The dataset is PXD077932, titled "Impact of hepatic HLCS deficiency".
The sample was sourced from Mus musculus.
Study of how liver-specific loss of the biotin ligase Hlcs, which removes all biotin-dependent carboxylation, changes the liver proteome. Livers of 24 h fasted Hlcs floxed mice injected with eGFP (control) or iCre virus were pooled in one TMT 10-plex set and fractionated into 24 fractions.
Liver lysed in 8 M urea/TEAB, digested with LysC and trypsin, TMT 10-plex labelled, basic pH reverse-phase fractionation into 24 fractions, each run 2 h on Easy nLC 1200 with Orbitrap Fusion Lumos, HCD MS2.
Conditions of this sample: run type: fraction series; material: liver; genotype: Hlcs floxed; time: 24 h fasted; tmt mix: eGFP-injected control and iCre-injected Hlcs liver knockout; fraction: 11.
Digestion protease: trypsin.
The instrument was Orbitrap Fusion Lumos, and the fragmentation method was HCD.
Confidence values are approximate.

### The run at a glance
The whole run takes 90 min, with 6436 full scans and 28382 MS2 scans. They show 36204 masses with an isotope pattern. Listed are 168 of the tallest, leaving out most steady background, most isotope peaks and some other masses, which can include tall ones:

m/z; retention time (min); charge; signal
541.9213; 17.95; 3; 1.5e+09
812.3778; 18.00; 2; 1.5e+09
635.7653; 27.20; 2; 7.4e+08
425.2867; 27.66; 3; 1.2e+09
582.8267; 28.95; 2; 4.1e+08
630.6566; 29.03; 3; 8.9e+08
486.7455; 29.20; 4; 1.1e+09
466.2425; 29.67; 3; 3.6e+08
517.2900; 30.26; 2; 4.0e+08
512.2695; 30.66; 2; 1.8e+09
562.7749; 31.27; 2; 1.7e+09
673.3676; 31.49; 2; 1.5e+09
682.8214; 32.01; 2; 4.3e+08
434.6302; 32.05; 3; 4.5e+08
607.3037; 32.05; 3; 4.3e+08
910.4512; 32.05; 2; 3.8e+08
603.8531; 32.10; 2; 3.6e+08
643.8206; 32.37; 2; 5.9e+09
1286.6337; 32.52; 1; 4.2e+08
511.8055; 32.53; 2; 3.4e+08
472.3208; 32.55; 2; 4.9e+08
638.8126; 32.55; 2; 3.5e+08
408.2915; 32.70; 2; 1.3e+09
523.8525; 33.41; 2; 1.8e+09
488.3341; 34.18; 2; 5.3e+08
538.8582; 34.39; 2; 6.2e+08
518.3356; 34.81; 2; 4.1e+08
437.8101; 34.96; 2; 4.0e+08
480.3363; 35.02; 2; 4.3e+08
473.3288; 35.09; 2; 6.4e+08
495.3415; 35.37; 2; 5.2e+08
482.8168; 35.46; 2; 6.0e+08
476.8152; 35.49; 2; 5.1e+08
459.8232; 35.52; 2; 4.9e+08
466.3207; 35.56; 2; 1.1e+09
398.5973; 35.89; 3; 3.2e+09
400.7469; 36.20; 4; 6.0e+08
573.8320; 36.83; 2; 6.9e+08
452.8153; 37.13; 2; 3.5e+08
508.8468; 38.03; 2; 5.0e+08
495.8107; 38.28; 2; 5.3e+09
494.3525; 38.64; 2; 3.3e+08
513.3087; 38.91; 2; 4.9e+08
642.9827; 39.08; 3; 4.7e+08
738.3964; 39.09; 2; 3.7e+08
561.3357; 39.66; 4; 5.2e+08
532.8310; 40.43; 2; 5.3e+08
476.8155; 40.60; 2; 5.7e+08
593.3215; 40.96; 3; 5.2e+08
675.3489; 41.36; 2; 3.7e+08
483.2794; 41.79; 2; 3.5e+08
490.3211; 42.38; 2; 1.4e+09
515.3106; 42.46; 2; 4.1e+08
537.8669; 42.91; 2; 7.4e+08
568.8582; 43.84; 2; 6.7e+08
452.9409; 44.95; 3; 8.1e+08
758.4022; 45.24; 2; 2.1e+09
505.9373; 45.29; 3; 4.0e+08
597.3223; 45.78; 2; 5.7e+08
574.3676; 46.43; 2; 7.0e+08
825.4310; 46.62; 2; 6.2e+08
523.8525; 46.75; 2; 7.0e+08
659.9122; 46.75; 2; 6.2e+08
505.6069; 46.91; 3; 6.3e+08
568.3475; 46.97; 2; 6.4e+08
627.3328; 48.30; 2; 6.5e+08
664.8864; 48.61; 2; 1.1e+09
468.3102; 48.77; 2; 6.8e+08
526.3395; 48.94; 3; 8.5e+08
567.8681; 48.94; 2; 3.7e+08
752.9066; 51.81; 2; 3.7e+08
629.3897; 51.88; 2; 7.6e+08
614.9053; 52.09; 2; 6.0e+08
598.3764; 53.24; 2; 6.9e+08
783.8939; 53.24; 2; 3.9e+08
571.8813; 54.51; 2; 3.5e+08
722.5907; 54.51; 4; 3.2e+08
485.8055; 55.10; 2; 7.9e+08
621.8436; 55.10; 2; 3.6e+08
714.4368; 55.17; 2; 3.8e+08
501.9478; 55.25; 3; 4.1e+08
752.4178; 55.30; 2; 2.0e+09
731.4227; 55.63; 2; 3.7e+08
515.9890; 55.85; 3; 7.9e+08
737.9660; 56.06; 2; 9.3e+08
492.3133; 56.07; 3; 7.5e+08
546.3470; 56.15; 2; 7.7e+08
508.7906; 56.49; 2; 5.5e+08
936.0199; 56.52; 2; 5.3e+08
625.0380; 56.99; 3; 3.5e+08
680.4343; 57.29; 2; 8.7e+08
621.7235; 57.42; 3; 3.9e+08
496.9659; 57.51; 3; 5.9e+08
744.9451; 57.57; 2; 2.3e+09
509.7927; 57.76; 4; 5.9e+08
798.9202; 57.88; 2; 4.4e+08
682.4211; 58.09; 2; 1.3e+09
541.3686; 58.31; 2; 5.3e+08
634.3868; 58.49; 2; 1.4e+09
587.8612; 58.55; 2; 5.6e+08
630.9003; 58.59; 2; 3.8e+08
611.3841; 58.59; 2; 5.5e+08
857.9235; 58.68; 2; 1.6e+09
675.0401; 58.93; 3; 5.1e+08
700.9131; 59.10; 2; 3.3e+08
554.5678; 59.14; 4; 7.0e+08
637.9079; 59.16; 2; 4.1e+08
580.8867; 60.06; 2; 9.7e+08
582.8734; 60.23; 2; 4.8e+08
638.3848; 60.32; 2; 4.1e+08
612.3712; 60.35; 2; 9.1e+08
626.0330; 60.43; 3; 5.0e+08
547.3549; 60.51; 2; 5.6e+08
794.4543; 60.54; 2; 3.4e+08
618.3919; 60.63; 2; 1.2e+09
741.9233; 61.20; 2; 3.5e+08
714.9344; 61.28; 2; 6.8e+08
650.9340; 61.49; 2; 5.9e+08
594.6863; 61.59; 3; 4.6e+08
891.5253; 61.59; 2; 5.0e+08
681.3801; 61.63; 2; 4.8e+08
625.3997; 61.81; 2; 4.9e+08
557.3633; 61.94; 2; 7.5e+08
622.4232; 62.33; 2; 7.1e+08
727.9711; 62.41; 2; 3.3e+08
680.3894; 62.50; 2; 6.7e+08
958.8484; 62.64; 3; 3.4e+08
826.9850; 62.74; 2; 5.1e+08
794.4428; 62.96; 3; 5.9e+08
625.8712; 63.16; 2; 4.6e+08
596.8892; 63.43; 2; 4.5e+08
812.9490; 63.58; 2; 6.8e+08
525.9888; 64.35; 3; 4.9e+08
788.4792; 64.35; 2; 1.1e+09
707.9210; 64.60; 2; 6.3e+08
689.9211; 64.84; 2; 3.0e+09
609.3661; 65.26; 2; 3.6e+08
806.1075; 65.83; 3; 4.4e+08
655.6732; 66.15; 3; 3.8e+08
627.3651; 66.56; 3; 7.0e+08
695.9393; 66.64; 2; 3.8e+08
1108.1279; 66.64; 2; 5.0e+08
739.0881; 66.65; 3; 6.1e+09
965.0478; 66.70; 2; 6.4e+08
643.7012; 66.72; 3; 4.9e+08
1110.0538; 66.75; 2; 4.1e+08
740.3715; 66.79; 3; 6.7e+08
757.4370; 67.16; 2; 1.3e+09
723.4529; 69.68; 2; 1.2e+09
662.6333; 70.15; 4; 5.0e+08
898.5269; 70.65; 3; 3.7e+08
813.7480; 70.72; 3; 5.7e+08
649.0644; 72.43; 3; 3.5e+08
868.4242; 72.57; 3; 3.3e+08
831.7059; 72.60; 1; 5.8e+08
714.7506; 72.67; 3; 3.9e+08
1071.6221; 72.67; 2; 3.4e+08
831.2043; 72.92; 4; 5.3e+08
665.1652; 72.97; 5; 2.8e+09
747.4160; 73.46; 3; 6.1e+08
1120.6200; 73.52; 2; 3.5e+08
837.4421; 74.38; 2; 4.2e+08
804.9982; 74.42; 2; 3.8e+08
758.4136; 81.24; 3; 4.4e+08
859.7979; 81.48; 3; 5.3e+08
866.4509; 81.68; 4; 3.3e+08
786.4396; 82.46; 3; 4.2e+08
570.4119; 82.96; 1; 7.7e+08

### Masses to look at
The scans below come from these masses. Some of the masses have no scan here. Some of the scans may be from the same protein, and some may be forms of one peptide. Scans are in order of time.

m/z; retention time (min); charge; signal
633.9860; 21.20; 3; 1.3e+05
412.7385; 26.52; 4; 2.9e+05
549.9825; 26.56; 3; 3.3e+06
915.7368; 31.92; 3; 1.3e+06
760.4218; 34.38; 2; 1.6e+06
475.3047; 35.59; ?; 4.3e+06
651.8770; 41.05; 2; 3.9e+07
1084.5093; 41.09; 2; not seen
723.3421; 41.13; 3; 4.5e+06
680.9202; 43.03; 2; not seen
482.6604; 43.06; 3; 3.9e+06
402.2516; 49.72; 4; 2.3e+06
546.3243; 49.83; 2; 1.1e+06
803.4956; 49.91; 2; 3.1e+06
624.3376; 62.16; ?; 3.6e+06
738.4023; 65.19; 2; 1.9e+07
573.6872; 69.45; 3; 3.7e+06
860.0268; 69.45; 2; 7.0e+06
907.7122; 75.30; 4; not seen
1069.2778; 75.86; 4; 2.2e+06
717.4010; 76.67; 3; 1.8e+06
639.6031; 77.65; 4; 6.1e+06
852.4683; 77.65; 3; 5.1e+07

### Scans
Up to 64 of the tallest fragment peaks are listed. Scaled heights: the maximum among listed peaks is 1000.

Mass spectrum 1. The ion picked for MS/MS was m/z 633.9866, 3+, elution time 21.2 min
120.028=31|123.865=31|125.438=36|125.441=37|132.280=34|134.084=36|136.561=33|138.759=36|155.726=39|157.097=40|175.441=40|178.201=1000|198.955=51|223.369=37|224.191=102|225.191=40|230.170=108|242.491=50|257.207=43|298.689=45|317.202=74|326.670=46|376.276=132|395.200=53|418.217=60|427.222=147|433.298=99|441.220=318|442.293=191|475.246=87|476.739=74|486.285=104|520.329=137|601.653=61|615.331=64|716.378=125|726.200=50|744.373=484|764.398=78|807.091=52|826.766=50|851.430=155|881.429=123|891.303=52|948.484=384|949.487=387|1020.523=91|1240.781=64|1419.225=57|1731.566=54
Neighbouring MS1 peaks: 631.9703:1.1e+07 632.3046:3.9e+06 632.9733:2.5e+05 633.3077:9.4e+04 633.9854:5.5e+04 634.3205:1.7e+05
Rank 1: (tmt)-SPSGGEHAPSEDSGK(tmt), 0.99
Protein: Phosphatidylinositol-3-phosphate phosphatase MTMR7 (Mtmr7, Q9Z2C9)
Explained peaks:
m/z 230.17: whole tag
m/z 317.20: b(1)
m/z 376.28: y(1)
m/z 433.30: y(2)
m/z 441.22: b(7)++
m/z 476.74: b(8)++
m/z 520.33: y(3)
m/z 615.33: b(5)
m/z 716.38: a(6)
m/z 744.37: b(6)
m/z 764.40: y(5)
m/z 851.43: y(6)
m/z 881.43: b(7)
m/z 948.48: y(7)
m/z 949.49: y(7) iso1

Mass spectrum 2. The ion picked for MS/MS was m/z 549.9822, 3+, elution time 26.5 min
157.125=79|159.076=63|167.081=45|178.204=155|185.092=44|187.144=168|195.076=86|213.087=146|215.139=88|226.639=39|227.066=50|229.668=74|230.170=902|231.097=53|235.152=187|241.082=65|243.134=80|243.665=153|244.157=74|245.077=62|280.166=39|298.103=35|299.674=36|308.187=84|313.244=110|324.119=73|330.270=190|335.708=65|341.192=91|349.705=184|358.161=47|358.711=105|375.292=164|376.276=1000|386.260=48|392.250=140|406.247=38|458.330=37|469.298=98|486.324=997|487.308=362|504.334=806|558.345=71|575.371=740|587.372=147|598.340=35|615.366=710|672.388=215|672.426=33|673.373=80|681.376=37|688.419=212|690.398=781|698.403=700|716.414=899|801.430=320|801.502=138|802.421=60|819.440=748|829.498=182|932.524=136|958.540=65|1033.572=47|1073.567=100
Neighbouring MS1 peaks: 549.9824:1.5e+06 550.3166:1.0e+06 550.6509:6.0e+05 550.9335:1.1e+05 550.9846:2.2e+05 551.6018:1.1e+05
Rank 1: K(tmt)QETIEDAQK(tmt), 0.65 / (tmt)-KQETIEDAQK(tmt), 0.30
Protein: Caspase-8 (Casp8, O89110)
Explained peaks for the first candidate:
m/z 187.14: internal-TI-CO
m/z 213.09: internal-ET-H2O
m/z 215.14: internal-TI
m/z 227.07: internal-ED-H2O
m/z 230.17: whole tag
m/z 231.10: internal-ET
m/z 235.15: b(2)-NH3++
m/z 243.13: internal-IE
m/z 243.67: b(2)++
m/z 244.16: y(2)-NH3++
m/z 245.08: internal-ED
m/z 299.67: b(3)-NH3++
m/z 308.19: b(3)++
m/z 330.27: a(1)
m/z 349.71: b(4)-H2O++
m/z 358.16: internal-IED
m/z 358.71: b(4)++
m/z 376.28: y(1)
m/z 406.25: b(5)-H2O++
m/z 458.33: a(2)
m/z 469.30: b(2)-NH3
m/z 486.32: b(2)
m/z 487.31: y(2)-NH3
m/z 504.33: y(2)
m/z 558.35: y(3)-NH3
m/z 575.37: y(3)
m/z 587.37: a(3)
m/z 598.34: b(3)-NH3
m/z 615.37: b(3)
m/z 672.39: y(4)-H2O
m/z 673.37: y(4)-NH3
m/z 688.42: a(4)
m/z 690.40: y(4)
m/z 698.40: b(4)-H2O
m/z 716.41: b(4)
m/z 801.43: y(5)-H2O
m/z 801.50: a(5)
m/z 802.42: y(5)-NH3
m/z 819.44: y(5)
m/z 829.50: b(5)
m/z 932.52: y(6)
m/z 958.54: b(6)
m/z 1033.57: y(7)
m/z 1073.57: b(7)

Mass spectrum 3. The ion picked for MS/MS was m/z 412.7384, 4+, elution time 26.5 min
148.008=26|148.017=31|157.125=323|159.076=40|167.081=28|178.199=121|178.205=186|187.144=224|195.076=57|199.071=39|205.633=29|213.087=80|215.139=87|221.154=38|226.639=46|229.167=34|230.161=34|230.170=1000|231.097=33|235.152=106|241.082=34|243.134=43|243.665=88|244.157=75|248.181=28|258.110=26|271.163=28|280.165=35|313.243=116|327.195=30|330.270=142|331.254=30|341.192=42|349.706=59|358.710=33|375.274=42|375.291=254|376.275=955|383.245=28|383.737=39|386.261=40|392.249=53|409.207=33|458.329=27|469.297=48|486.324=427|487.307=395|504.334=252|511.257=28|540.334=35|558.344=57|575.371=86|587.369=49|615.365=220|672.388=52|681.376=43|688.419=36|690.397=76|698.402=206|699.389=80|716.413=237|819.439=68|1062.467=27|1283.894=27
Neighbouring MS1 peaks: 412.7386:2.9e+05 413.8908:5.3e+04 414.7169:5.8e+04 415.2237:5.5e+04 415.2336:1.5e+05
Rank 1: K(tmt)QETIEDAQK(tmt), 0.60 / (tmt)-KQETIEDAQK(tmt), 0.35
Protein: Caspase-8 (Casp8, O89110)
Explained peaks for the first candidate:
m/z 187.14: internal-TI-CO
m/z 213.09: internal-ET-H2O
m/z 215.14: internal-TI
m/z 230.17: whole tag
m/z 231.10: internal-ET
m/z 235.15: b(2)-NH3++
m/z 243.13: internal-IE
m/z 243.67: b(2)++
m/z 244.16: y(2)-NH3++
m/z 258.11: internal-QE
m/z 330.27: a(1)
m/z 349.71: b(4)-H2O++
m/z 358.71: b(4)++
m/z 376.28: y(1)
m/z 458.33: a(2)
m/z 469.30: b(2)-NH3
m/z 486.32: b(2)
m/z 487.31: y(2)-NH3
m/z 504.33: y(2)
m/z 558.34: y(3)-NH3
m/z 575.37: y(3)
m/z 587.37: a(3)
m/z 615.37: b(3)
m/z 672.39: y(4)-H2O
m/z 688.42: a(4)
m/z 690.40: y(4)
m/z 698.40: b(4)-H2O
m/z 699.39: b(4)-NH3
m/z 716.41: b(4)
m/z 819.44: y(5)

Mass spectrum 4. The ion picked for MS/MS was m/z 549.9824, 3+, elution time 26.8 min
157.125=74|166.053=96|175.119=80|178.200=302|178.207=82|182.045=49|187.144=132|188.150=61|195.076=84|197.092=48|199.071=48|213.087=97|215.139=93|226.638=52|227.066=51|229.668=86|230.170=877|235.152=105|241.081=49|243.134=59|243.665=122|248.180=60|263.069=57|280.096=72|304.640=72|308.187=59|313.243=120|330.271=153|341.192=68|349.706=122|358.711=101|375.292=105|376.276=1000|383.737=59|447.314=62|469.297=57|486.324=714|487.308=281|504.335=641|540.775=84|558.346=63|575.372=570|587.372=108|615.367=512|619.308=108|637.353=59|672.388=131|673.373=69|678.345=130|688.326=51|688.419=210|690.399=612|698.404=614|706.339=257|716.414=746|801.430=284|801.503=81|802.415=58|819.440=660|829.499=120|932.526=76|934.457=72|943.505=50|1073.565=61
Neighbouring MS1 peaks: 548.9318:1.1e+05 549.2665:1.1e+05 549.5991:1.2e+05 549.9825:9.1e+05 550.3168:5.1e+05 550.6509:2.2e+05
Rank 1: K(tmt)QETIEDAQK(tmt), 0.85 / (tmt)-KQETIEDAQK(tmt), 0.15
Protein: Caspase-8 (Casp8, O89110)
Explained peaks for the first candidate:
m/z 187.14: internal-TI-CO
m/z 215.14: internal-TI
m/z 230.17: whole tag
m/z 235.15: b(2)-NH3++
m/z 243.13: internal-IE
m/z 243.67: b(2)++
m/z 308.19: b(3)++
m/z 330.27: a(1)
m/z 349.71: b(4)-H2O++
m/z 358.71: b(4)++
m/z 376.28: y(1)
m/z 469.30: b(2)-NH3
m/z 486.32: b(2)
m/z 487.31: y(2)-NH3
m/z 504.34: y(2)
m/z 558.35: y(3)-NH3
m/z 575.37: y(3)
m/z 587.37: a(3)
m/z 615.37: b(3)
m/z 672.39: y(4)-H2O
m/z 673.37: y(4)-NH3
m/z 688.42: a(4)
m/z 690.40: y(4)
m/z 698.40: b(4)-H2O
m/z 716.41: b(4)
m/z 801.43: y(5)-H2O
m/z 801.50: a(5)
m/z 802.42: y(5)-NH3
m/z 819.44: y(5)
m/z 829.50: b(5)
m/z 932.53: y(6)
m/z 1073.57: b(7)

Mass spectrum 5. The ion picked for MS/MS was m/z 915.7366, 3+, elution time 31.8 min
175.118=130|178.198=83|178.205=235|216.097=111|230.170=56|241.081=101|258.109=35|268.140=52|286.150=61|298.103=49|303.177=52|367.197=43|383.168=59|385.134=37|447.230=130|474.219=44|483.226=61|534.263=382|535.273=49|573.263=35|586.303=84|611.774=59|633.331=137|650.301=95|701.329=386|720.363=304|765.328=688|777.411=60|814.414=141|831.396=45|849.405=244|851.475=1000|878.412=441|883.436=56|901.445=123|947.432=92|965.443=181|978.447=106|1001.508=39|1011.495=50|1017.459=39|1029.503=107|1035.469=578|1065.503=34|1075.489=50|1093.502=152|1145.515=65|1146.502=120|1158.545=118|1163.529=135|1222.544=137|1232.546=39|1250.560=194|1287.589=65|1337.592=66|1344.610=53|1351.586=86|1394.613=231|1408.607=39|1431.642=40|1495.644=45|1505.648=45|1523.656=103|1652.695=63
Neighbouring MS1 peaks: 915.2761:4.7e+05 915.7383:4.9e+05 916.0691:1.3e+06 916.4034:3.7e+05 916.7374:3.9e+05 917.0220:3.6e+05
Rank 1: (tmt)-GTM(ox)DDISQEEGSSQGEESVSGSQR, 0.99
Protein: Structural maintenance of chromosomes protein 1A (Smc1a, Q9CU62)
Explained peaks:
m/z 175.12: y(1)
m/z 216.10: internal-SQ
m/z 230.17: whole tag
m/z 258.11: internal-QE
m/z 286.15: y(2)-NH3
m/z 303.18: y(2)
m/z 447.23: y(4)
m/z 534.26: y(5)
m/z 535.27: b(3)
m/z 573.26: y(11)-H2O++
m/z 586.30: b(4)-CH4SO
m/z 633.33: y(6)
m/z 650.30: b(4)
m/z 701.33: b(5)-CH4SO
m/z 720.36: y(7)
m/z 765.33: b(5)
m/z 814.41: b(6)-CH4SO
m/z 831.40: y(8)-H2O
m/z 849.41: y(8)
m/z 878.41: b(6)
m/z 901.45: b(7)-CH4SO
m/z 947.43: b(7)-H2O
m/z 965.44: b(7)
m/z 978.45: y(9)
m/z 1017.46: y(10)-H2O
m/z 1029.50: b(8)-CH4SO
m/z 1035.47: y(10)
m/z 1065.50: a(8)
m/z 1075.49: b(8)-H2O
m/z 1093.50: b(8)
m/z 1145.52: y(11)-H2O
m/z 1146.50: y(11)-NH3
m/z 1158.55: b(9)-CH4SO
m/z 1163.53: y(11)
m/z 1222.54: b(9)
m/z 1232.55: y(12)-H2O
m/z 1250.56: y(12)
m/z 1287.59: b(10)-CH4SO
m/z 1337.59: y(13)
m/z 1344.61: b(11)-CH4SO
m/z 1351.59: b(10)
m/z 1394.61: y(14)
m/z 1408.61: b(11)
m/z 1431.64: b(12)-CH4SO
m/z 1495.64: b(12)
m/z 1505.65: y(15)-H2O
m/z 1523.66: y(15)
m/z 1652.70: y(16)

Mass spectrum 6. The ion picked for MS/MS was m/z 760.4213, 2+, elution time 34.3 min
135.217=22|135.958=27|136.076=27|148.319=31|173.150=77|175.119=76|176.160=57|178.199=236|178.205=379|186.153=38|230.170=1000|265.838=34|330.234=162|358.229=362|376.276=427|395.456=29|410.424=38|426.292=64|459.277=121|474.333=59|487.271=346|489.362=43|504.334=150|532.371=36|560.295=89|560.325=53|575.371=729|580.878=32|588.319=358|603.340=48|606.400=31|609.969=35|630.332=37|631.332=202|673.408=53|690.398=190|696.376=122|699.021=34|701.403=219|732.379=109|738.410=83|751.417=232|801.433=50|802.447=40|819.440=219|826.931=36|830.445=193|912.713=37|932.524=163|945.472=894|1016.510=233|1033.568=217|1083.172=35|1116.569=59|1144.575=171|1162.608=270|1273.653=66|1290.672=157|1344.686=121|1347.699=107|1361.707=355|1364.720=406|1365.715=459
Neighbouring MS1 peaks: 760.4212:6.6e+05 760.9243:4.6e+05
Relative to scan 4, this peptide measures about 128.10 Da lighter. Recurring here: scan 4's y(1), y(2), y(3), y(4), y(5) and y(6). Moved by the same mass: that scan's b(2) to 358.23 (b(1) here), b(3) to 487.27 (b(2) here), b(4) to 588.32 (b(3) here), b(5) to 701.40 (b(4) here), b(7) to 945.47 (b(6) here).
Rank 1: (tmt)-QETIEDAQK(tmt), 0.99
Protein: Caspase-8 (Casp8, O89110)
Explained peaks:
m/z 230.17: whole tag
m/z 330.23: a(1)
m/z 358.23: b(1)
m/z 376.28: y(1)
m/z 459.28: a(2)
m/z 487.27: b(2)
m/z 504.33: y(2)
m/z 560.33: a(3)
m/z 575.37: y(3)
m/z 588.32: b(3)
m/z 673.41: a(4)
m/z 690.40: y(4)
m/z 701.40: b(4)
m/z 751.42: parent-H2O++
m/z 801.43: y(5)-H2O
m/z 802.45: a(5)
m/z 819.44: y(5)
m/z 830.45: b(5)
m/z 932.52: y(6)
m/z 945.47: b(6)
m/z 1016.51: b(7)
m/z 1033.57: y(7)
m/z 1116.57: a(8)
m/z 1144.58: b(8)
m/z 1162.61: y(8)

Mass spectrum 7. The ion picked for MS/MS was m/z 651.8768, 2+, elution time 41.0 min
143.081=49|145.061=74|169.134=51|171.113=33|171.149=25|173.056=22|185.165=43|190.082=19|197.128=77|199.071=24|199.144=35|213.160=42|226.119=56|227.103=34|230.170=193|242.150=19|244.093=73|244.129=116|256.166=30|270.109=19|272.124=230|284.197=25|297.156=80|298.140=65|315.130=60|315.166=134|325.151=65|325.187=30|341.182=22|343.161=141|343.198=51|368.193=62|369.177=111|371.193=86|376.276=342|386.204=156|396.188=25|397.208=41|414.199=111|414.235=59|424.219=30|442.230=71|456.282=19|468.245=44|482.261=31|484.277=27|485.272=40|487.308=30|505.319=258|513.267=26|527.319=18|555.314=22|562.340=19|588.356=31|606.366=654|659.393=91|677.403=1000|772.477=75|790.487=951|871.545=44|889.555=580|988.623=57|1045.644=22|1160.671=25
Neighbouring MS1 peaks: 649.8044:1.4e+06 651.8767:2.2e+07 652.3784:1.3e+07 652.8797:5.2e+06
Rank 1: AATALQELEK(tmt), 0.25 / AATLAQELEK(tmt), 0.20
Explained peaks for the first candidate:
m/z 143.08: b(2)
m/z 226.12: b(3)-H2O
m/z 230.17: whole tag
m/z 244.13: b(3)
m/z 297.16: b(4)-H2O
m/z 315.17: b(4)
m/z 376.28: y(1)
m/z 487.31: y(2)-H2O
m/z 505.32: y(2)
m/z 1160.67: y(8)

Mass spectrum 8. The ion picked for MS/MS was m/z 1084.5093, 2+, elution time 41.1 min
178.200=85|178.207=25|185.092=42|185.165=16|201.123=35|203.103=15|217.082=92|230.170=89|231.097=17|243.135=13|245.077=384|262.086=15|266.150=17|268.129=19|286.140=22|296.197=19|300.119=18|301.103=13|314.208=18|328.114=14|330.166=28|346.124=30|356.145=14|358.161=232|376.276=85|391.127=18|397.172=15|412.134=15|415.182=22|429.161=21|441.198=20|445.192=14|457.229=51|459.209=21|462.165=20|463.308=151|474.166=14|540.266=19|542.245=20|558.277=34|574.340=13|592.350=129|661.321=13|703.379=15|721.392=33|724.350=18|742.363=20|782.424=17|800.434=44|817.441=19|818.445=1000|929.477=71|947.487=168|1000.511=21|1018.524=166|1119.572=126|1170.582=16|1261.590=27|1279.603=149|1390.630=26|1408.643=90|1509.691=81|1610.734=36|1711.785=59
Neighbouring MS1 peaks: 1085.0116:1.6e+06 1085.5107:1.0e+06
Rank 1: DEIVTTTEC(cam)TAEPEESK(tmt), 0.99
Protein: Polymeric immunoglobulin receptor (Pigr, O70570)
Explained peaks:
m/z 185.09: internal-TT-H2O
m/z 201.12: internal-VT
m/z 203.10: internal-TT
m/z 217.08: a(2)
m/z 230.17: whole tag
m/z 231.10: internal-TE
m/z 243.14: internal-EI
m/z 245.08: b(2)
m/z 262.09: internal-C(cam)T
m/z 296.20: internal-IVT-H2O
m/z 314.21: internal-IVT
m/z 328.11: internal-EES-H2O
m/z 330.17: a(3)
m/z 346.12: internal-EES
m/z 356.15: internal-EPE
m/z 358.16: b(3)
m/z 376.28: y(1)
m/z 391.13: internal-TEC(cam)
m/z 457.23: b(4)
m/z 462.17: internal-EC(cam)TA
m/z 463.31: y(2)
m/z 540.27: b(5)-H2O
m/z 558.28: b(5)
m/z 574.34: y(3)-H2O
m/z 592.35: y(3)
m/z 703.38: y(4)-H2O
m/z 721.39: y(4)
m/z 742.36: b(7)-H2O
m/z 800.43: y(5)-H2O
m/z 818.45: y(5)
m/z 929.48: y(6)-H2O
m/z 947.49: y(6)
m/z 1000.51: y(7)-H2O
m/z 1018.52: y(7)
m/z 1119.57: y(8)
m/z 1261.59: y(9)-H2O
m/z 1279.60: y(9)
m/z 1390.63: y(10)-H2O
m/z 1408.64: y(10)
m/z 1509.69: y(11)
m/z 1610.73: y(12)
m/z 1711.79: y(13)

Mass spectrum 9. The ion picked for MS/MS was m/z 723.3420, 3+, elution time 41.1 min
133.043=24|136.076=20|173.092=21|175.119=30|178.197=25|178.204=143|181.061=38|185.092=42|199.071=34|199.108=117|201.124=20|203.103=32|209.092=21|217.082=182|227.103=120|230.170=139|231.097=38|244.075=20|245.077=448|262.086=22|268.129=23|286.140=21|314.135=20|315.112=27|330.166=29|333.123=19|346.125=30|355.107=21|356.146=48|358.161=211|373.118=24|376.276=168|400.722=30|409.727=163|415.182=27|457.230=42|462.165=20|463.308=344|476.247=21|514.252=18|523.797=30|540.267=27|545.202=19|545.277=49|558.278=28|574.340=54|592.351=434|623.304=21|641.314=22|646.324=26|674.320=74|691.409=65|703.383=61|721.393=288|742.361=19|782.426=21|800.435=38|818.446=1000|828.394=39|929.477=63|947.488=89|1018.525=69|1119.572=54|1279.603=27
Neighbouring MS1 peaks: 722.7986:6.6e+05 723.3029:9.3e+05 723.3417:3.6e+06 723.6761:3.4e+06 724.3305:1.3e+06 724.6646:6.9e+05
Same neutral mass as scan 8, at another charge and at about the same time. The peaks in common include scan 8's y(2), y(3), y(4), y(5), y(6), y(7), y(8) and y(9).
Rank 1: DEIVTTTEC(cam)TAEPEESK(tmt), 0.99
Protein: Polymeric immunoglobulin receptor (Pigr, O70570)
Explained peaks:
m/z 133.04: C(cam) immonium
m/z 173.09: internal-TA
m/z 185.09: internal-TT-H2O
m/z 199.11: internal-EP-CO
m/z 201.12: internal-VT
m/z 203.10: internal-TT
m/z 209.09: internal-EP-H2O
m/z 217.08: a(2)
m/z 227.10: internal-EP
m/z 230.17: whole tag
m/z 231.10: internal-TE
m/z 244.08: internal-C(cam)T-H2O
m/z 245.08: b(2)
m/z 262.09: internal-C(cam)T
m/z 315.11: internal-C(cam)TA-H2O
m/z 330.17: a(3)
m/z 333.12: internal-C(cam)TA
m/z 346.13: internal-EES
m/z 356.15: internal-EPE
m/z 358.16: b(3)
m/z 376.28: y(1)
m/z 400.72: y(5)-H2O++
m/z 409.73: y(5)++
m/z 457.23: b(4)
m/z 462.17: internal-EC(cam)TA
m/z 463.31: y(2)
m/z 540.27: b(5)-H2O
m/z 558.28: b(5)
m/z 574.34: y(3)-H2O
m/z 592.35: y(3)
m/z 641.31: b(6)-H2O
m/z 703.38: y(4)-H2O
m/z 721.39: y(4)
m/z 742.36: b(7)-H2O
m/z 800.44: y(5)-H2O
m/z 818.45: y(5)
m/z 929.48: y(6)-H2O
m/z 947.49: y(6)
m/z 1018.53: y(7)
m/z 1119.57: y(8)
m/z 1279.60: y(9)

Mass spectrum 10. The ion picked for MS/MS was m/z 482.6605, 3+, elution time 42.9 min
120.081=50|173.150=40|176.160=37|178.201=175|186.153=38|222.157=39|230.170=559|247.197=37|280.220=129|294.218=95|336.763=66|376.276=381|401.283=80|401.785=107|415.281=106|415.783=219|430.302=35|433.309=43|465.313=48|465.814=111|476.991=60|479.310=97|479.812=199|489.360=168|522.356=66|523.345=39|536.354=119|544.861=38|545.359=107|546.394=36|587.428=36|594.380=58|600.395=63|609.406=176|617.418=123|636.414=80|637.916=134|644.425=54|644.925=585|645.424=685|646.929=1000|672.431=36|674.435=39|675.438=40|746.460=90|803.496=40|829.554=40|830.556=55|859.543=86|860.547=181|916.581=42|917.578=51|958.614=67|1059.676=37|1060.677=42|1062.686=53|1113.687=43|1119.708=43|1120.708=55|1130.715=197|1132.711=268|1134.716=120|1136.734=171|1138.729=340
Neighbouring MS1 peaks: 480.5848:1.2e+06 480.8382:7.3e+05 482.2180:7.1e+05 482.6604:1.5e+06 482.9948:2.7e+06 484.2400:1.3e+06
Rank 1: (tmt)-K(tmt)ITMIILR, 0.30
Protein: Extracellular matrix protein 2 (Ecm2, Q5FW85), if the peptide is right
Explained peaks:
m/z 230.17: whole tag
m/z 294.22: b(1)++
m/z 401.28: y(3)
m/z 523.35: b(5)++
m/z 587.43: b(1)
m/z 746.46: y(6)
m/z 859.54: y(7)

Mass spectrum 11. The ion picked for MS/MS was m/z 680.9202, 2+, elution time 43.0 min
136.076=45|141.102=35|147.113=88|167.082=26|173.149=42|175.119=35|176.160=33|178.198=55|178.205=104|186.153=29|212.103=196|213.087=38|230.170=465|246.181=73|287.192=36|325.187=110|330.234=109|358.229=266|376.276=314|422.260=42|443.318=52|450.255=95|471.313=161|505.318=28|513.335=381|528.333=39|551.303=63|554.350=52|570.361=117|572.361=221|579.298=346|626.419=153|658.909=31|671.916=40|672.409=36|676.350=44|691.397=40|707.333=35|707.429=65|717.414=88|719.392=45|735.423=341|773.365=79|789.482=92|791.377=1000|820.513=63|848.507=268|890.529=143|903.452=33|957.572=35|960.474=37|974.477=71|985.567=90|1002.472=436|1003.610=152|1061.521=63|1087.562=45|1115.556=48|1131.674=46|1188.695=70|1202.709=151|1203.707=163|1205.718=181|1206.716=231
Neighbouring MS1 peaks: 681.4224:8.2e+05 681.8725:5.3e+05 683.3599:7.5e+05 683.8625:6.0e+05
Rank 1: (tmt)-QLTYIHK(tmt), 0.99
Protein: Peroxisomal carnitine O-octanoyltransferase (Crot, Q9DC50)
Explained peaks:
m/z 136.08: Y immonium
m/z 230.17: whole tag
m/z 330.23: a(1)
m/z 358.23: b(1)
m/z 376.28: y(1)
m/z 443.32: a(2)
m/z 471.31: b(2)
m/z 513.34: y(2)
m/z 554.35: b(3)-H2O
m/z 572.36: b(3)
m/z 626.42: y(3)
m/z 671.92: parent-H2O++
m/z 672.41: parent-NH3++
m/z 707.43: a(4)
m/z 717.41: b(4)-H2O
m/z 735.42: b(4)
m/z 789.48: y(4)
m/z 820.51: a(5)
m/z 848.51: b(5)
m/z 890.53: y(5)
m/z 957.57: a(6)
m/z 985.57: b(6)
m/z 1003.61: y(6)

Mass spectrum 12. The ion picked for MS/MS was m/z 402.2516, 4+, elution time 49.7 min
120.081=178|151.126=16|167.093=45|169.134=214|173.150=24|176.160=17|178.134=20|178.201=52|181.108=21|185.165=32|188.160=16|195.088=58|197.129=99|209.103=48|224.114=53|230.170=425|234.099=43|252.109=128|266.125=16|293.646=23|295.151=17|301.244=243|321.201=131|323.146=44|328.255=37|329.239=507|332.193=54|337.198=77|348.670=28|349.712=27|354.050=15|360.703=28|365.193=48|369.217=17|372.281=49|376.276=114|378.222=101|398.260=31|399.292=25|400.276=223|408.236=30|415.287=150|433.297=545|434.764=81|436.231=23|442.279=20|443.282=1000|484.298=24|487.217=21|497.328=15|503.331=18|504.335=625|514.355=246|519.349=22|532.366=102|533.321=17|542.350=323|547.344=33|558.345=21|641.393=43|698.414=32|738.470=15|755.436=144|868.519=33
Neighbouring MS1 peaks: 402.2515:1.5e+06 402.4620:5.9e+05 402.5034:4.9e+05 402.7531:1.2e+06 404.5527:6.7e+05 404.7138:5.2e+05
Rank 1: (tmt)-VNVPVIGGHAGK(tmt), 0.99
Protein: Malate dehydrogenase, mitochondrial (Mdh2, P08249)
Explained peaks:
m/z 167.09: internal-GH-CO
m/z 169.13: internal-VP-CO
m/z 181.11: internal-HA-CO
m/z 195.09: internal-GH
m/z 197.13: internal-VP
m/z 209.10: internal-HA
m/z 230.17: whole tag
m/z 252.11: internal-GGH
m/z 266.13: internal-GHA
m/z 301.24: a(1)
m/z 321.20: y(4)++
m/z 323.15: internal-GGHA
m/z 329.24: b(1)
m/z 349.71: y(5)++
m/z 365.19: internal-IGGH
m/z 376.28: y(1)
m/z 378.22: y(6)++
m/z 415.29: a(2)
m/z 433.30: y(2)
m/z 434.76: y(7)++
m/z 443.28: b(2)
m/z 484.30: y(8)++
m/z 504.34: y(3)
m/z 514.36: a(3)
m/z 542.35: b(3)
m/z 641.39: y(4)
m/z 698.41: y(5)
m/z 738.47: b(5)
m/z 755.44: y(6)
m/z 868.52: y(7)

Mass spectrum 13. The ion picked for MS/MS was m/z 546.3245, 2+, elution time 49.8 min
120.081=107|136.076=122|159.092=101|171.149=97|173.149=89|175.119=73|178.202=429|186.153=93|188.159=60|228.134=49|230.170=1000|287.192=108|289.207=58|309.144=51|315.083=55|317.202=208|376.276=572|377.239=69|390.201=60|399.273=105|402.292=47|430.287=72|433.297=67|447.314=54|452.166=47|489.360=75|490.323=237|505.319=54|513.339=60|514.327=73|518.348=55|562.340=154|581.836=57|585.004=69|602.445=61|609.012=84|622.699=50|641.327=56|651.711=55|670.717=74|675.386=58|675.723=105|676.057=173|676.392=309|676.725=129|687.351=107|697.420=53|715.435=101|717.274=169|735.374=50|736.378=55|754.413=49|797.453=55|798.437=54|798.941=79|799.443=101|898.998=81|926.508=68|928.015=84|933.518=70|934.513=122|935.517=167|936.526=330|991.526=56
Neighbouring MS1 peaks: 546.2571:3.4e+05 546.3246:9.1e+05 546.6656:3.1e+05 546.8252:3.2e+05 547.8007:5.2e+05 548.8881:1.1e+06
Rank 1: unknown

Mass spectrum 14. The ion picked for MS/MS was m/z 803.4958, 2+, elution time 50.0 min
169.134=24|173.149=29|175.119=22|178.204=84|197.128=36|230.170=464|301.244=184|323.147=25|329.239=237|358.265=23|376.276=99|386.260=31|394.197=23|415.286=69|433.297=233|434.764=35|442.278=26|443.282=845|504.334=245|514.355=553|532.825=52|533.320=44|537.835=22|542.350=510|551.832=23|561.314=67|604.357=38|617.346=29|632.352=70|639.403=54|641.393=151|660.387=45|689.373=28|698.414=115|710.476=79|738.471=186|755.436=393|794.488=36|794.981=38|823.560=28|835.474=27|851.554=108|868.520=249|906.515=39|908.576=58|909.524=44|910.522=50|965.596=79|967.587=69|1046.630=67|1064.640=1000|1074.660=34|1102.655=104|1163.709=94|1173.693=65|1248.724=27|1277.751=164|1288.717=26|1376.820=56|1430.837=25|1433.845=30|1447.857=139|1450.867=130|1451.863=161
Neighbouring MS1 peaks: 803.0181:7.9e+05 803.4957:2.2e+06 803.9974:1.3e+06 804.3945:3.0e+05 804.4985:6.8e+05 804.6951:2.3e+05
The same neutral mass as scan 12, at another charge and at about the same time. The peaks in common include scan 12's y(1), y(2), y(3), y(4), y(5), y(6), y(7) and y(7)++.
Rank 1: (tmt)-VNVPVIGGHAGK(tmt), 0.99
Protein: Malate dehydrogenase, mitochondrial (Mdh2, P08249)
Explained peaks:
m/z 169.13: internal-VP-CO
m/z 197.13: internal-VP
m/z 230.17: whole tag
m/z 301.24: a(1)
m/z 323.15: internal-GGHA
m/z 329.24: b(1)
m/z 358.27: y(1)-H2O
m/z 376.28: y(1)
m/z 415.29: a(2)
m/z 433.30: y(2)
m/z 434.76: y(7)++
m/z 443.28: b(2)
m/z 504.33: y(3)
m/z 514.36: a(3)
m/z 532.83: y(9)++
m/z 542.35: b(3)
m/z 551.83: b(9)++
m/z 561.31: internal-PVIGGH
m/z 639.40: b(4)
m/z 641.39: y(4)
m/z 698.41: y(5)
m/z 710.48: a(5)
m/z 738.47: b(5)
m/z 755.44: y(6)
m/z 794.49: parent-H2O++
m/z 794.98: parent-NH3++
m/z 823.56: a(6)
m/z 851.55: b(6)
m/z 868.52: y(7)
m/z 908.58: b(7)
m/z 965.60: b(8)
m/z 967.59: y(8)
m/z 1064.64: y(9)
m/z 1074.66: a(9)
m/z 1102.66: b(9)
m/z 1163.71: y(10)
m/z 1173.69: b(10)
m/z 1277.75: y(11)

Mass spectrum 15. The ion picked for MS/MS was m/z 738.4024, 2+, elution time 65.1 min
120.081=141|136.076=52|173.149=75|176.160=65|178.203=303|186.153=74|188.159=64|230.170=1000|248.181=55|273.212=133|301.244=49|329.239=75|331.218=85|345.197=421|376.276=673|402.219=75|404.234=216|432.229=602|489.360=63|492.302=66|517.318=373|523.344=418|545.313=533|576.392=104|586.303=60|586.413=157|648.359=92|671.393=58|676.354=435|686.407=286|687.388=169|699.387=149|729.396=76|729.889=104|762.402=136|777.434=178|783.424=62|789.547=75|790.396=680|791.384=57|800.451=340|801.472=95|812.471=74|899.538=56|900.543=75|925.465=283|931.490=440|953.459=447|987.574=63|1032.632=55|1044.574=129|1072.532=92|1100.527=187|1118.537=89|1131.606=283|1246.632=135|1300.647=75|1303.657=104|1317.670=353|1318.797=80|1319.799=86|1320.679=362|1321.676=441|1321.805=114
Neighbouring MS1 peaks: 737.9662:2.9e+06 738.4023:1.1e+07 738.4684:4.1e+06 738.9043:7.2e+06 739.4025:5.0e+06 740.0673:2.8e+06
Rank 1: (tmt)-DSIMNYFK(tmt), 0.99
Protein: Peroxisomal carnitine O-octanoyltransferase (Crot, Q9DC50)
Explained peaks:
m/z 120.08: F immonium
m/z 136.08: Y immonium
m/z 230.17: whole tag
m/z 345.20: b(1)
m/z 376.28: y(1)
m/z 404.23: a(2)
m/z 432.23: b(2)
m/z 517.32: a(3)
m/z 523.34: y(2)
m/z 545.31: b(3)
m/z 648.36: a(4)
m/z 676.35: b(4)
m/z 686.41: y(3)
m/z 729.40: parent-H2O++
m/z 729.89: parent-NH3++
m/z 762.40: a(5)
m/z 783.42: y(4)-NH3
m/z 790.40: b(5)
m/z 800.45: y(4)
m/z 925.47: a(6)
m/z 931.49: y(5)
m/z 953.46: b(6)
m/z 1044.57: y(6)
m/z 1072.53: a(7)
m/z 1100.53: b(7)
m/z 1131.61: y(7)

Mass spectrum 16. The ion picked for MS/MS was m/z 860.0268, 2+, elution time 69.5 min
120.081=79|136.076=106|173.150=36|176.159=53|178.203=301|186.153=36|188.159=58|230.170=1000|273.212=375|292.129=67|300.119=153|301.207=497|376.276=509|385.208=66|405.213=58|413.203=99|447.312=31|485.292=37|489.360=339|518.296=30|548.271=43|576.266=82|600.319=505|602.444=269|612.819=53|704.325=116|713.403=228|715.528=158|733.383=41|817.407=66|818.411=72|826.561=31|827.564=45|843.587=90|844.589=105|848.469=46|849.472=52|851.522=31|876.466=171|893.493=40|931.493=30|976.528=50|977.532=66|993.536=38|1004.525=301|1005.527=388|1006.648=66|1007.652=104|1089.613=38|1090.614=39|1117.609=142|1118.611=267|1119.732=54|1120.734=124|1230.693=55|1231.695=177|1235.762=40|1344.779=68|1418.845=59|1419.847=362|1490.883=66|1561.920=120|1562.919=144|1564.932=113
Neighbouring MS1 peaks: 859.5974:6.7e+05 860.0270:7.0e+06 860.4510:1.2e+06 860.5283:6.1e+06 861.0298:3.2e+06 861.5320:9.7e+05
Rank 1: (tmt)-APSDLYQIILK(tmt), 0.99
Protein: Calpain-1 catalytic subunit (Capn1, O35350)
Explained peaks:
m/z 136.08: Y immonium
m/z 230.17: whole tag
m/z 273.21: a(1)
m/z 292.13: internal-YQ
m/z 300.12: internal-PSD
m/z 301.21: b(1)
m/z 376.28: y(1)
m/z 405.21: internal-LYQ
m/z 413.20: internal-PSDL
m/z 485.29: b(3)
m/z 489.36: y(2)
m/z 518.30: internal-LYQI
m/z 576.27: internal-PSDLY
m/z 600.32: b(4)
m/z 602.44: y(3)
m/z 704.33: internal-PSDLYQ
m/z 713.40: b(5)
m/z 715.53: y(4)
m/z 826.56: y(5)-NH3
m/z 843.59: y(5)
m/z 848.47: a(6)
m/z 876.47: b(6)
m/z 976.53: a(7)
m/z 1004.53: b(7)
m/z 1006.65: y(6)
m/z 1089.61: a(8)
m/z 1090.61: a(8) iso1
m/z 1117.61: b(8)
m/z 1119.73: y(7)
m/z 1230.69: b(9)
m/z 1418.85: y(10)

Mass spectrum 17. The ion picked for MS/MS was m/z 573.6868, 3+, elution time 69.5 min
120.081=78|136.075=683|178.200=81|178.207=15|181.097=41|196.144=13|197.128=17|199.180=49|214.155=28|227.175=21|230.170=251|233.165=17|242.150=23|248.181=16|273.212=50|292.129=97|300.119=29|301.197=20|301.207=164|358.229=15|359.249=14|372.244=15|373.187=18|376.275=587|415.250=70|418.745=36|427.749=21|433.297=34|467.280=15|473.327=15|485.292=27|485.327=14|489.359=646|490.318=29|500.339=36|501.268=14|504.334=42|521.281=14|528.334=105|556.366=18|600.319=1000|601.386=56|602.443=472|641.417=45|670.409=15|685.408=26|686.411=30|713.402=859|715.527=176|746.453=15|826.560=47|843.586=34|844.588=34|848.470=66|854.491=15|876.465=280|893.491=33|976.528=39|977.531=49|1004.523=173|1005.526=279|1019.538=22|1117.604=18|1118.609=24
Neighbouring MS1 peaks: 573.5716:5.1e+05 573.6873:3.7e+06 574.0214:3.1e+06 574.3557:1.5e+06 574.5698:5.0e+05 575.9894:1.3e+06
The same neutral mass as scan 16, in a different charge state and at about the same time. Shared peaks include scan 16's b(6), b(7), b(8), y(1), y(2), y(3), y(4) and y(5).
Rank 1: (tmt)-APSDLYQIILK(tmt), 0.99
Protein: Calpain-1 catalytic subunit (Capn1, O35350)
Explained peaks:
m/z 136.08: Y immonium
m/z 199.18: internal-II-CO
m/z 214.16: internal-QI-CO
m/z 227.18: internal-II
m/z 230.17: whole tag
m/z 242.15: internal-QI
m/z 273.21: a(1)
m/z 292.13: internal-YQ
m/z 300.12: internal-PSD
m/z 301.21: b(1)
m/z 359.25: y(1)-NH3
m/z 376.28: y(1)
m/z 467.28: b(3)-H2O
m/z 485.29: b(3)
m/z 489.36: y(2)
m/z 600.32: b(4)
m/z 602.44: y(3)
m/z 685.41: a(5)
m/z 713.40: b(5)
m/z 715.53: y(4)
m/z 826.56: y(5)-NH3
m/z 843.59: y(5)
m/z 844.59: y(5) iso1
m/z 848.47: a(6)
m/z 876.47: b(6)
m/z 976.53: a(7)
m/z 1004.52: b(7)
m/z 1117.60: b(8)
m/z 1118.61: b(8) iso1
Probably mixed in: (tmt)-AALAGGTTM(ox)IIDFAIPQK(tmt), charge 4, m/z 573.83; its peaks: b(2) 372.24, b(3) 485.33, y(2) 504.33, b(4) 556.37, y(3) 601.39, b(6) 670.41, b(9) 1019.54

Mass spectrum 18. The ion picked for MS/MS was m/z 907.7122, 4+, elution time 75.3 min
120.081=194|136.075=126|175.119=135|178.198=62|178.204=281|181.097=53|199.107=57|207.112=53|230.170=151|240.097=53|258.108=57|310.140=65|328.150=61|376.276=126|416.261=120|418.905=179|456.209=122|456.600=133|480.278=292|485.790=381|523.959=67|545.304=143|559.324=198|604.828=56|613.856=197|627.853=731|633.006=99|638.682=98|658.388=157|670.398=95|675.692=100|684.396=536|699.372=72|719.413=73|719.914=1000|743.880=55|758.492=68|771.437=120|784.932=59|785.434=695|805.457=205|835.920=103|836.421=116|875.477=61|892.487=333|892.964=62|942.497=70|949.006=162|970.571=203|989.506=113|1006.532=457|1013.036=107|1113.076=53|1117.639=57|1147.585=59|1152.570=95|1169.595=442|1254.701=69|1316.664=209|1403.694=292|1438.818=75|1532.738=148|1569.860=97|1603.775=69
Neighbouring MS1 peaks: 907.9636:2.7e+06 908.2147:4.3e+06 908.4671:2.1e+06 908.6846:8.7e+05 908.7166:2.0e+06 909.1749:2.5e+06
Rank 1: (tmt)-GNK(tmt)PDFHLAMPTEQAESFYNSFLEQLR, 0.99
Protein: D-aminoacyl-tRNA deacylase 1 (Dtd1, Q9DD18)
Explained peaks:
m/z 120.08: F immonium
m/z 136.08: Y immonium
m/z 175.12: y(1)
m/z 181.10: internal-PT-H2O
m/z 199.11: internal-PT
m/z 230.17: whole tag
m/z 240.10: internal-EQ-H2O
m/z 258.11: internal-EQ
m/z 310.14: internal-PTE-H2O
m/z 328.15: internal-PTE
m/z 416.26: y(3)
m/z 418.91: b(7)+++
m/z 456.21: internal-PTEQ
m/z 456.60: b(8)+++
m/z 480.28: b(9)+++
m/z 485.79: b(5)++
m/z 523.96: b(10)+++
m/z 545.30: y(4)
m/z 559.32: b(6)++
m/z 627.85: b(7)++
m/z 633.01: b(13)+++
m/z 658.39: y(5)
m/z 675.69: b(14)+++
m/z 684.40: b(8)++
m/z 699.37: b(15)+++
m/z 719.91: b(9)++
m/z 758.49: b(3)
m/z 785.43: b(10)++
m/z 805.46: y(6)
m/z 892.49: y(7)
m/z 949.01: b(13)++
m/z 970.57: b(5)
m/z 989.51: y(8)-NH3
m/z 1006.53: y(8)
m/z 1013.04: b(14)++
m/z 1113.08: b(16)++
m/z 1117.64: b(6)
m/z 1147.59: b(17)-H2O++
m/z 1152.57: y(9)-NH3
m/z 1169.60: y(9)
m/z 1254.70: b(7)
m/z 1316.66: y(10)
m/z 1403.69: y(11)
m/z 1438.82: b(9)
m/z 1532.74: y(12)
m/z 1569.86: b(10)
m/z 1603.78: y(13)

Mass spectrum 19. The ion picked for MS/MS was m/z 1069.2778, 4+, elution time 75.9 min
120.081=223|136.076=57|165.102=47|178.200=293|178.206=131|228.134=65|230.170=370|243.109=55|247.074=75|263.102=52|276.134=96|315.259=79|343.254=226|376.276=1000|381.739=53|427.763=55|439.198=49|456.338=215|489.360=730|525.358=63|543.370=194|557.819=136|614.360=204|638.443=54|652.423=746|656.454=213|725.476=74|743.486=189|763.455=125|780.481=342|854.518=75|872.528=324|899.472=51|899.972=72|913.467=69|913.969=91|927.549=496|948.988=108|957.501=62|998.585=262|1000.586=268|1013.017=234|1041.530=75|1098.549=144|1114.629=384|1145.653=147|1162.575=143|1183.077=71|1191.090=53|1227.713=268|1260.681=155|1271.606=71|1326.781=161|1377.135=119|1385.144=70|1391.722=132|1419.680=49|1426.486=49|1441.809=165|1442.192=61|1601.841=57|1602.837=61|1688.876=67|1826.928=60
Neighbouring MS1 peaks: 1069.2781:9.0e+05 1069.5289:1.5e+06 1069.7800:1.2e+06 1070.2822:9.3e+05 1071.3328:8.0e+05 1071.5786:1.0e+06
Rank 1: (tmt)-LISLSEQNLVDC(cam)SHAQGNQGC(cam)NGGLMDFAFQYIK(tmt) as its M+1 isotope, 0.95
Protein: Procathepsin L (Ctsl, P06797)
Explained peaks:
m/z 120.08: F immonium
m/z 136.08: Y immonium
m/z 228.13: internal-NL
m/z 230.17: whole tag
m/z 243.11: internal-QN
m/z 247.07: internal-MD
m/z 263.10: internal-DF
m/z 276.13: internal-FQ
m/z 315.26: a(1)
m/z 343.25: b(1)
m/z 376.28: y(1)
m/z 439.20: internal-FQY
m/z 456.34: b(2)
m/z 489.36: y(2)
m/z 525.36: b(3)-H2O
m/z 543.37: b(3)
m/z 638.44: b(4)-H2O
m/z 652.42: y(3)
m/z 656.45: b(4)
m/z 725.48: b(5)-H2O
m/z 743.49: b(5)
m/z 763.46: y(4)-NH3
m/z 780.48: y(4)
m/z 854.52: b(6)-H2O
m/z 872.53: b(6)
m/z 913.47: b(14)++
m/z 913.97: b(14)++ iso1
m/z 927.55: y(5)
m/z 948.99: b(15)++
m/z 998.59: y(6)
m/z 1000.59: b(7)
m/z 1013.02: b(16)++
m/z 1041.53: b(17)++
m/z 1098.55: b(18)++
m/z 1114.63: b(8)
m/z 1145.65: y(7)
m/z 1162.58: b(19)++
m/z 1191.09: b(20)++
m/z 1227.71: b(9)
m/z 1260.68: y(8)
m/z 1326.78: b(10)
m/z 1385.14: b(24)++
m/z 1391.72: y(9)
m/z 1441.81: b(11)
m/z 1601.84: b(12)
m/z 1602.84: b(12) iso1
m/z 1688.88: b(13)

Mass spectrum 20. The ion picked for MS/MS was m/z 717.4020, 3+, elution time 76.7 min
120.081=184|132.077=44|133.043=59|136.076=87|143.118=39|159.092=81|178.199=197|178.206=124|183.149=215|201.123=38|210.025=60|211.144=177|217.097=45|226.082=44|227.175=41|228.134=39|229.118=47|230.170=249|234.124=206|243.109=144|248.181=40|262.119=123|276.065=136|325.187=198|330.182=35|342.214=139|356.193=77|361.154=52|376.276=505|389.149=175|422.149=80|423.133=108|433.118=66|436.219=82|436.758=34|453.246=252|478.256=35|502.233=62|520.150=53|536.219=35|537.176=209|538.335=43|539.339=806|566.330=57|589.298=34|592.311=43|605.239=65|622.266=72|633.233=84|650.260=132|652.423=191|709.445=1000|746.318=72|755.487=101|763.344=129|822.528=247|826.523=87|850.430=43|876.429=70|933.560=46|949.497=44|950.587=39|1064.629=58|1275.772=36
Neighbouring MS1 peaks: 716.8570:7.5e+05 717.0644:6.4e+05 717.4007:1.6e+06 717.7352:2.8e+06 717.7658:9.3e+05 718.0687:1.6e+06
Rank 1: NFC(cam)DILIPLNQLGIYK(tmt), 0.99
Protein: Peroxisomal membrane protein 11A (Pex11a, Q9Z211)
Explained peaks:
m/z 120.08: F immonium
m/z 133.04: C(cam) immonium
m/z 136.08: Y immonium
m/z 183.15: internal-IP-CO
m/z 201.12: internal-DI-CO
m/z 211.14: internal-IP
m/z 227.18: internal-IL
m/z 228.13: internal-LN
m/z 229.12: internal-DI
m/z 230.17: whole tag
m/z 234.12: a(2)
m/z 243.11: internal-NQ
m/z 262.12: b(2)
m/z 276.07: internal-C(cam)D
m/z 325.19: internal-PLN
m/z 356.19: internal-LNQ
m/z 376.28: y(1)
m/z 389.15: internal-C(cam)DI
m/z 422.15: b(3)
m/z 423.13: internal-FC(cam)D
m/z 453.25: internal-PLNQ
m/z 502.23: internal-C(cam)DIL
m/z 520.15: b(4)-NH3
m/z 536.22: internal-FC(cam)DI
m/z 537.18: b(4)
m/z 539.34: y(2)
m/z 566.33: internal-PLNQL
m/z 622.27: a(5)
m/z 633.23: b(5)-NH3
m/z 650.26: b(5)
m/z 652.42: y(3)
m/z 709.45: y(4)
m/z 746.32: b(6)-NH3
m/z 763.34: b(6)
m/z 822.53: y(5)
m/z 876.43: b(7)
m/z 933.56: y(6)-NH3
m/z 950.59: y(6)
m/z 1064.63: y(7)

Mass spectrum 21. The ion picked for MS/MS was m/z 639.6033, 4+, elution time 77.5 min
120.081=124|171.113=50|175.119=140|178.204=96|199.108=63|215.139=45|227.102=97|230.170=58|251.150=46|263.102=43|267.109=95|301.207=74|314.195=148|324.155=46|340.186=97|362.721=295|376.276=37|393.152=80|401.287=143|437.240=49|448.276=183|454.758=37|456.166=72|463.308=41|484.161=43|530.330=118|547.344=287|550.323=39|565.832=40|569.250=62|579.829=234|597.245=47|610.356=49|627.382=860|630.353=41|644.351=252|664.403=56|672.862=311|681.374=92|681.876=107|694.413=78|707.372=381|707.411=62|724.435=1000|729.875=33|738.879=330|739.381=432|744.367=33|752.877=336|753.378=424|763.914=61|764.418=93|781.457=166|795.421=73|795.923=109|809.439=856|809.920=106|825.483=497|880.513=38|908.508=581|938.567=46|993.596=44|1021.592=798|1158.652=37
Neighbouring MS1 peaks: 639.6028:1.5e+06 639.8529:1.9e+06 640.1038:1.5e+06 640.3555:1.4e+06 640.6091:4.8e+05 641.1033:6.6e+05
Rank 1: (tmt)-AFVFDVLHEGC(cam)LITPPELLR, 0.99
Protein: Peroxisomal carnitine O-octanoyltransferase (Crot, Q9DC50)
Explained peaks:
m/z 120.08: F immonium
m/z 171.11: internal-TP-CO
m/z 175.12: y(1)
m/z 199.11: internal-TP
m/z 215.14: internal-IT
m/z 227.10: internal-PE
m/z 230.17: whole tag
m/z 251.15: internal-LH
m/z 263.10: internal-FD
m/z 267.11: internal-HE
m/z 301.21: b(1)
m/z 314.20: y(5)++
m/z 324.16: internal-PPE
m/z 340.19: internal-PEL
m/z 362.72: y(6)++
m/z 401.29: y(3)
m/z 437.24: internal-PPEL
m/z 448.28: b(2)
m/z 484.16: internal-HEGC(cam)
m/z 530.33: y(4)
m/z 547.34: b(3)
m/z 550.32: internal-PPELL
m/z 579.83: b(8)++
m/z 610.36: y(5)-NH3
m/z 627.38: y(5)
m/z 644.35: b(9)++
m/z 672.86: b(10)++
m/z 694.41: b(4)
m/z 707.41: y(6)-NH3
m/z 724.44: y(6)
m/z 752.88: b(11)++
m/z 753.38: b(11)++ iso1
m/z 809.44: b(5)
m/z 825.48: y(7)
m/z 880.51: a(6)
m/z 908.51: b(6)
m/z 938.57: y(8)
m/z 993.60: a(7)
m/z 1021.59: b(7)
m/z 1158.65: b(8)

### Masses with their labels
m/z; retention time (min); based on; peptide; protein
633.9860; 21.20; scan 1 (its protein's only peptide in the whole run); (tmt)-SPSGGEHAPSEDSGK(tmt); Mtmr7 (rests on one peptide)
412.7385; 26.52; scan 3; K(tmt)QETIEDAQK(tmt) (site uncertain); Casp8
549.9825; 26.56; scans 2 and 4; K(tmt)QETIEDAQK(tmt) (site uncertain); Casp8
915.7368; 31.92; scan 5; (tmt)-GTM(ox)DDISQEEGSSQGEESVSGSQR; Smc1a
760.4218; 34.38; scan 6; (tmt)-QETIEDAQK(tmt); Casp8
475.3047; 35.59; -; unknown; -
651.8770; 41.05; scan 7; AATALQELEK(tmt) (only a guess); -
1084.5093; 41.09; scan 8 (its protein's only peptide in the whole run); DEIVTTTEC(cam)TAEPEESK(tmt); Pigr (rests on one peptide)
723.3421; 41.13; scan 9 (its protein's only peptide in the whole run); DEIVTTTEC(cam)TAEPEESK(tmt); Pigr (rests on one peptide)
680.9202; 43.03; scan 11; (tmt)-QLTYIHK(tmt); Crot
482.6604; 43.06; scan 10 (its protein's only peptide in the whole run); (tmt)-K(tmt)ITMIILR (only a guess); Ecm2, if the peptide is right (rests on one peptide)
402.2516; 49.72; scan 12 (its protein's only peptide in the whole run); (tmt)-VNVPVIGGHAGK(tmt); Mdh2 (rests on one peptide)
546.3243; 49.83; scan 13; unknown; -
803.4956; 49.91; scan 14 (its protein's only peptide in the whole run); (tmt)-VNVPVIGGHAGK(tmt); Mdh2 (rests on one peptide)
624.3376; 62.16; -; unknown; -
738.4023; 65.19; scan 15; (tmt)-DSIMNYFK(tmt); Crot
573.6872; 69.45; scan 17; (tmt)-APSDLYQIILK(tmt); Capn1
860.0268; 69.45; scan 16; (tmt)-APSDLYQIILK(tmt); Capn1
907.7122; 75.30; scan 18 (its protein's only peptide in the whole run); (tmt)-GNK(tmt)PDFHLAMPTEQAESFYNSFLEQLR; Dtd1 (rests on one peptide)
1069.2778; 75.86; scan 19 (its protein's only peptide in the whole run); (tmt)-LISLSEQNLVDC(cam)SHAQGNQGC(cam)NGGLMDFAFQYIK(tmt) as its M+1 isotope; Ctsl (rests on one peptide)
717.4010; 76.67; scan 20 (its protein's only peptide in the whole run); NFC(cam)DILIPLNQLGIYK(tmt); Pex11a (rests on one peptide)
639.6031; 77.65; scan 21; (tmt)-AFVFDVLHEGC(cam)LITPPELLR; Crot
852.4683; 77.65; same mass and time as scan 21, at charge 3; (tmt)-AFVFDVLHEGC(cam)LITPPELLR; Crot

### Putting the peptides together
- Scans 2, 3, 4 and 6: 2 peptides of Caspase-8 (Casp8, O89110). These scans cover residues 34-43 of its 480 residues.
- Scans 11, 15 and 21: 3 peptides of Peroxisomal carnitine O-octanoyltransferase (Crot, Q9DC50). These scans cover residues 174-181 and 200-226 of its 612 residues.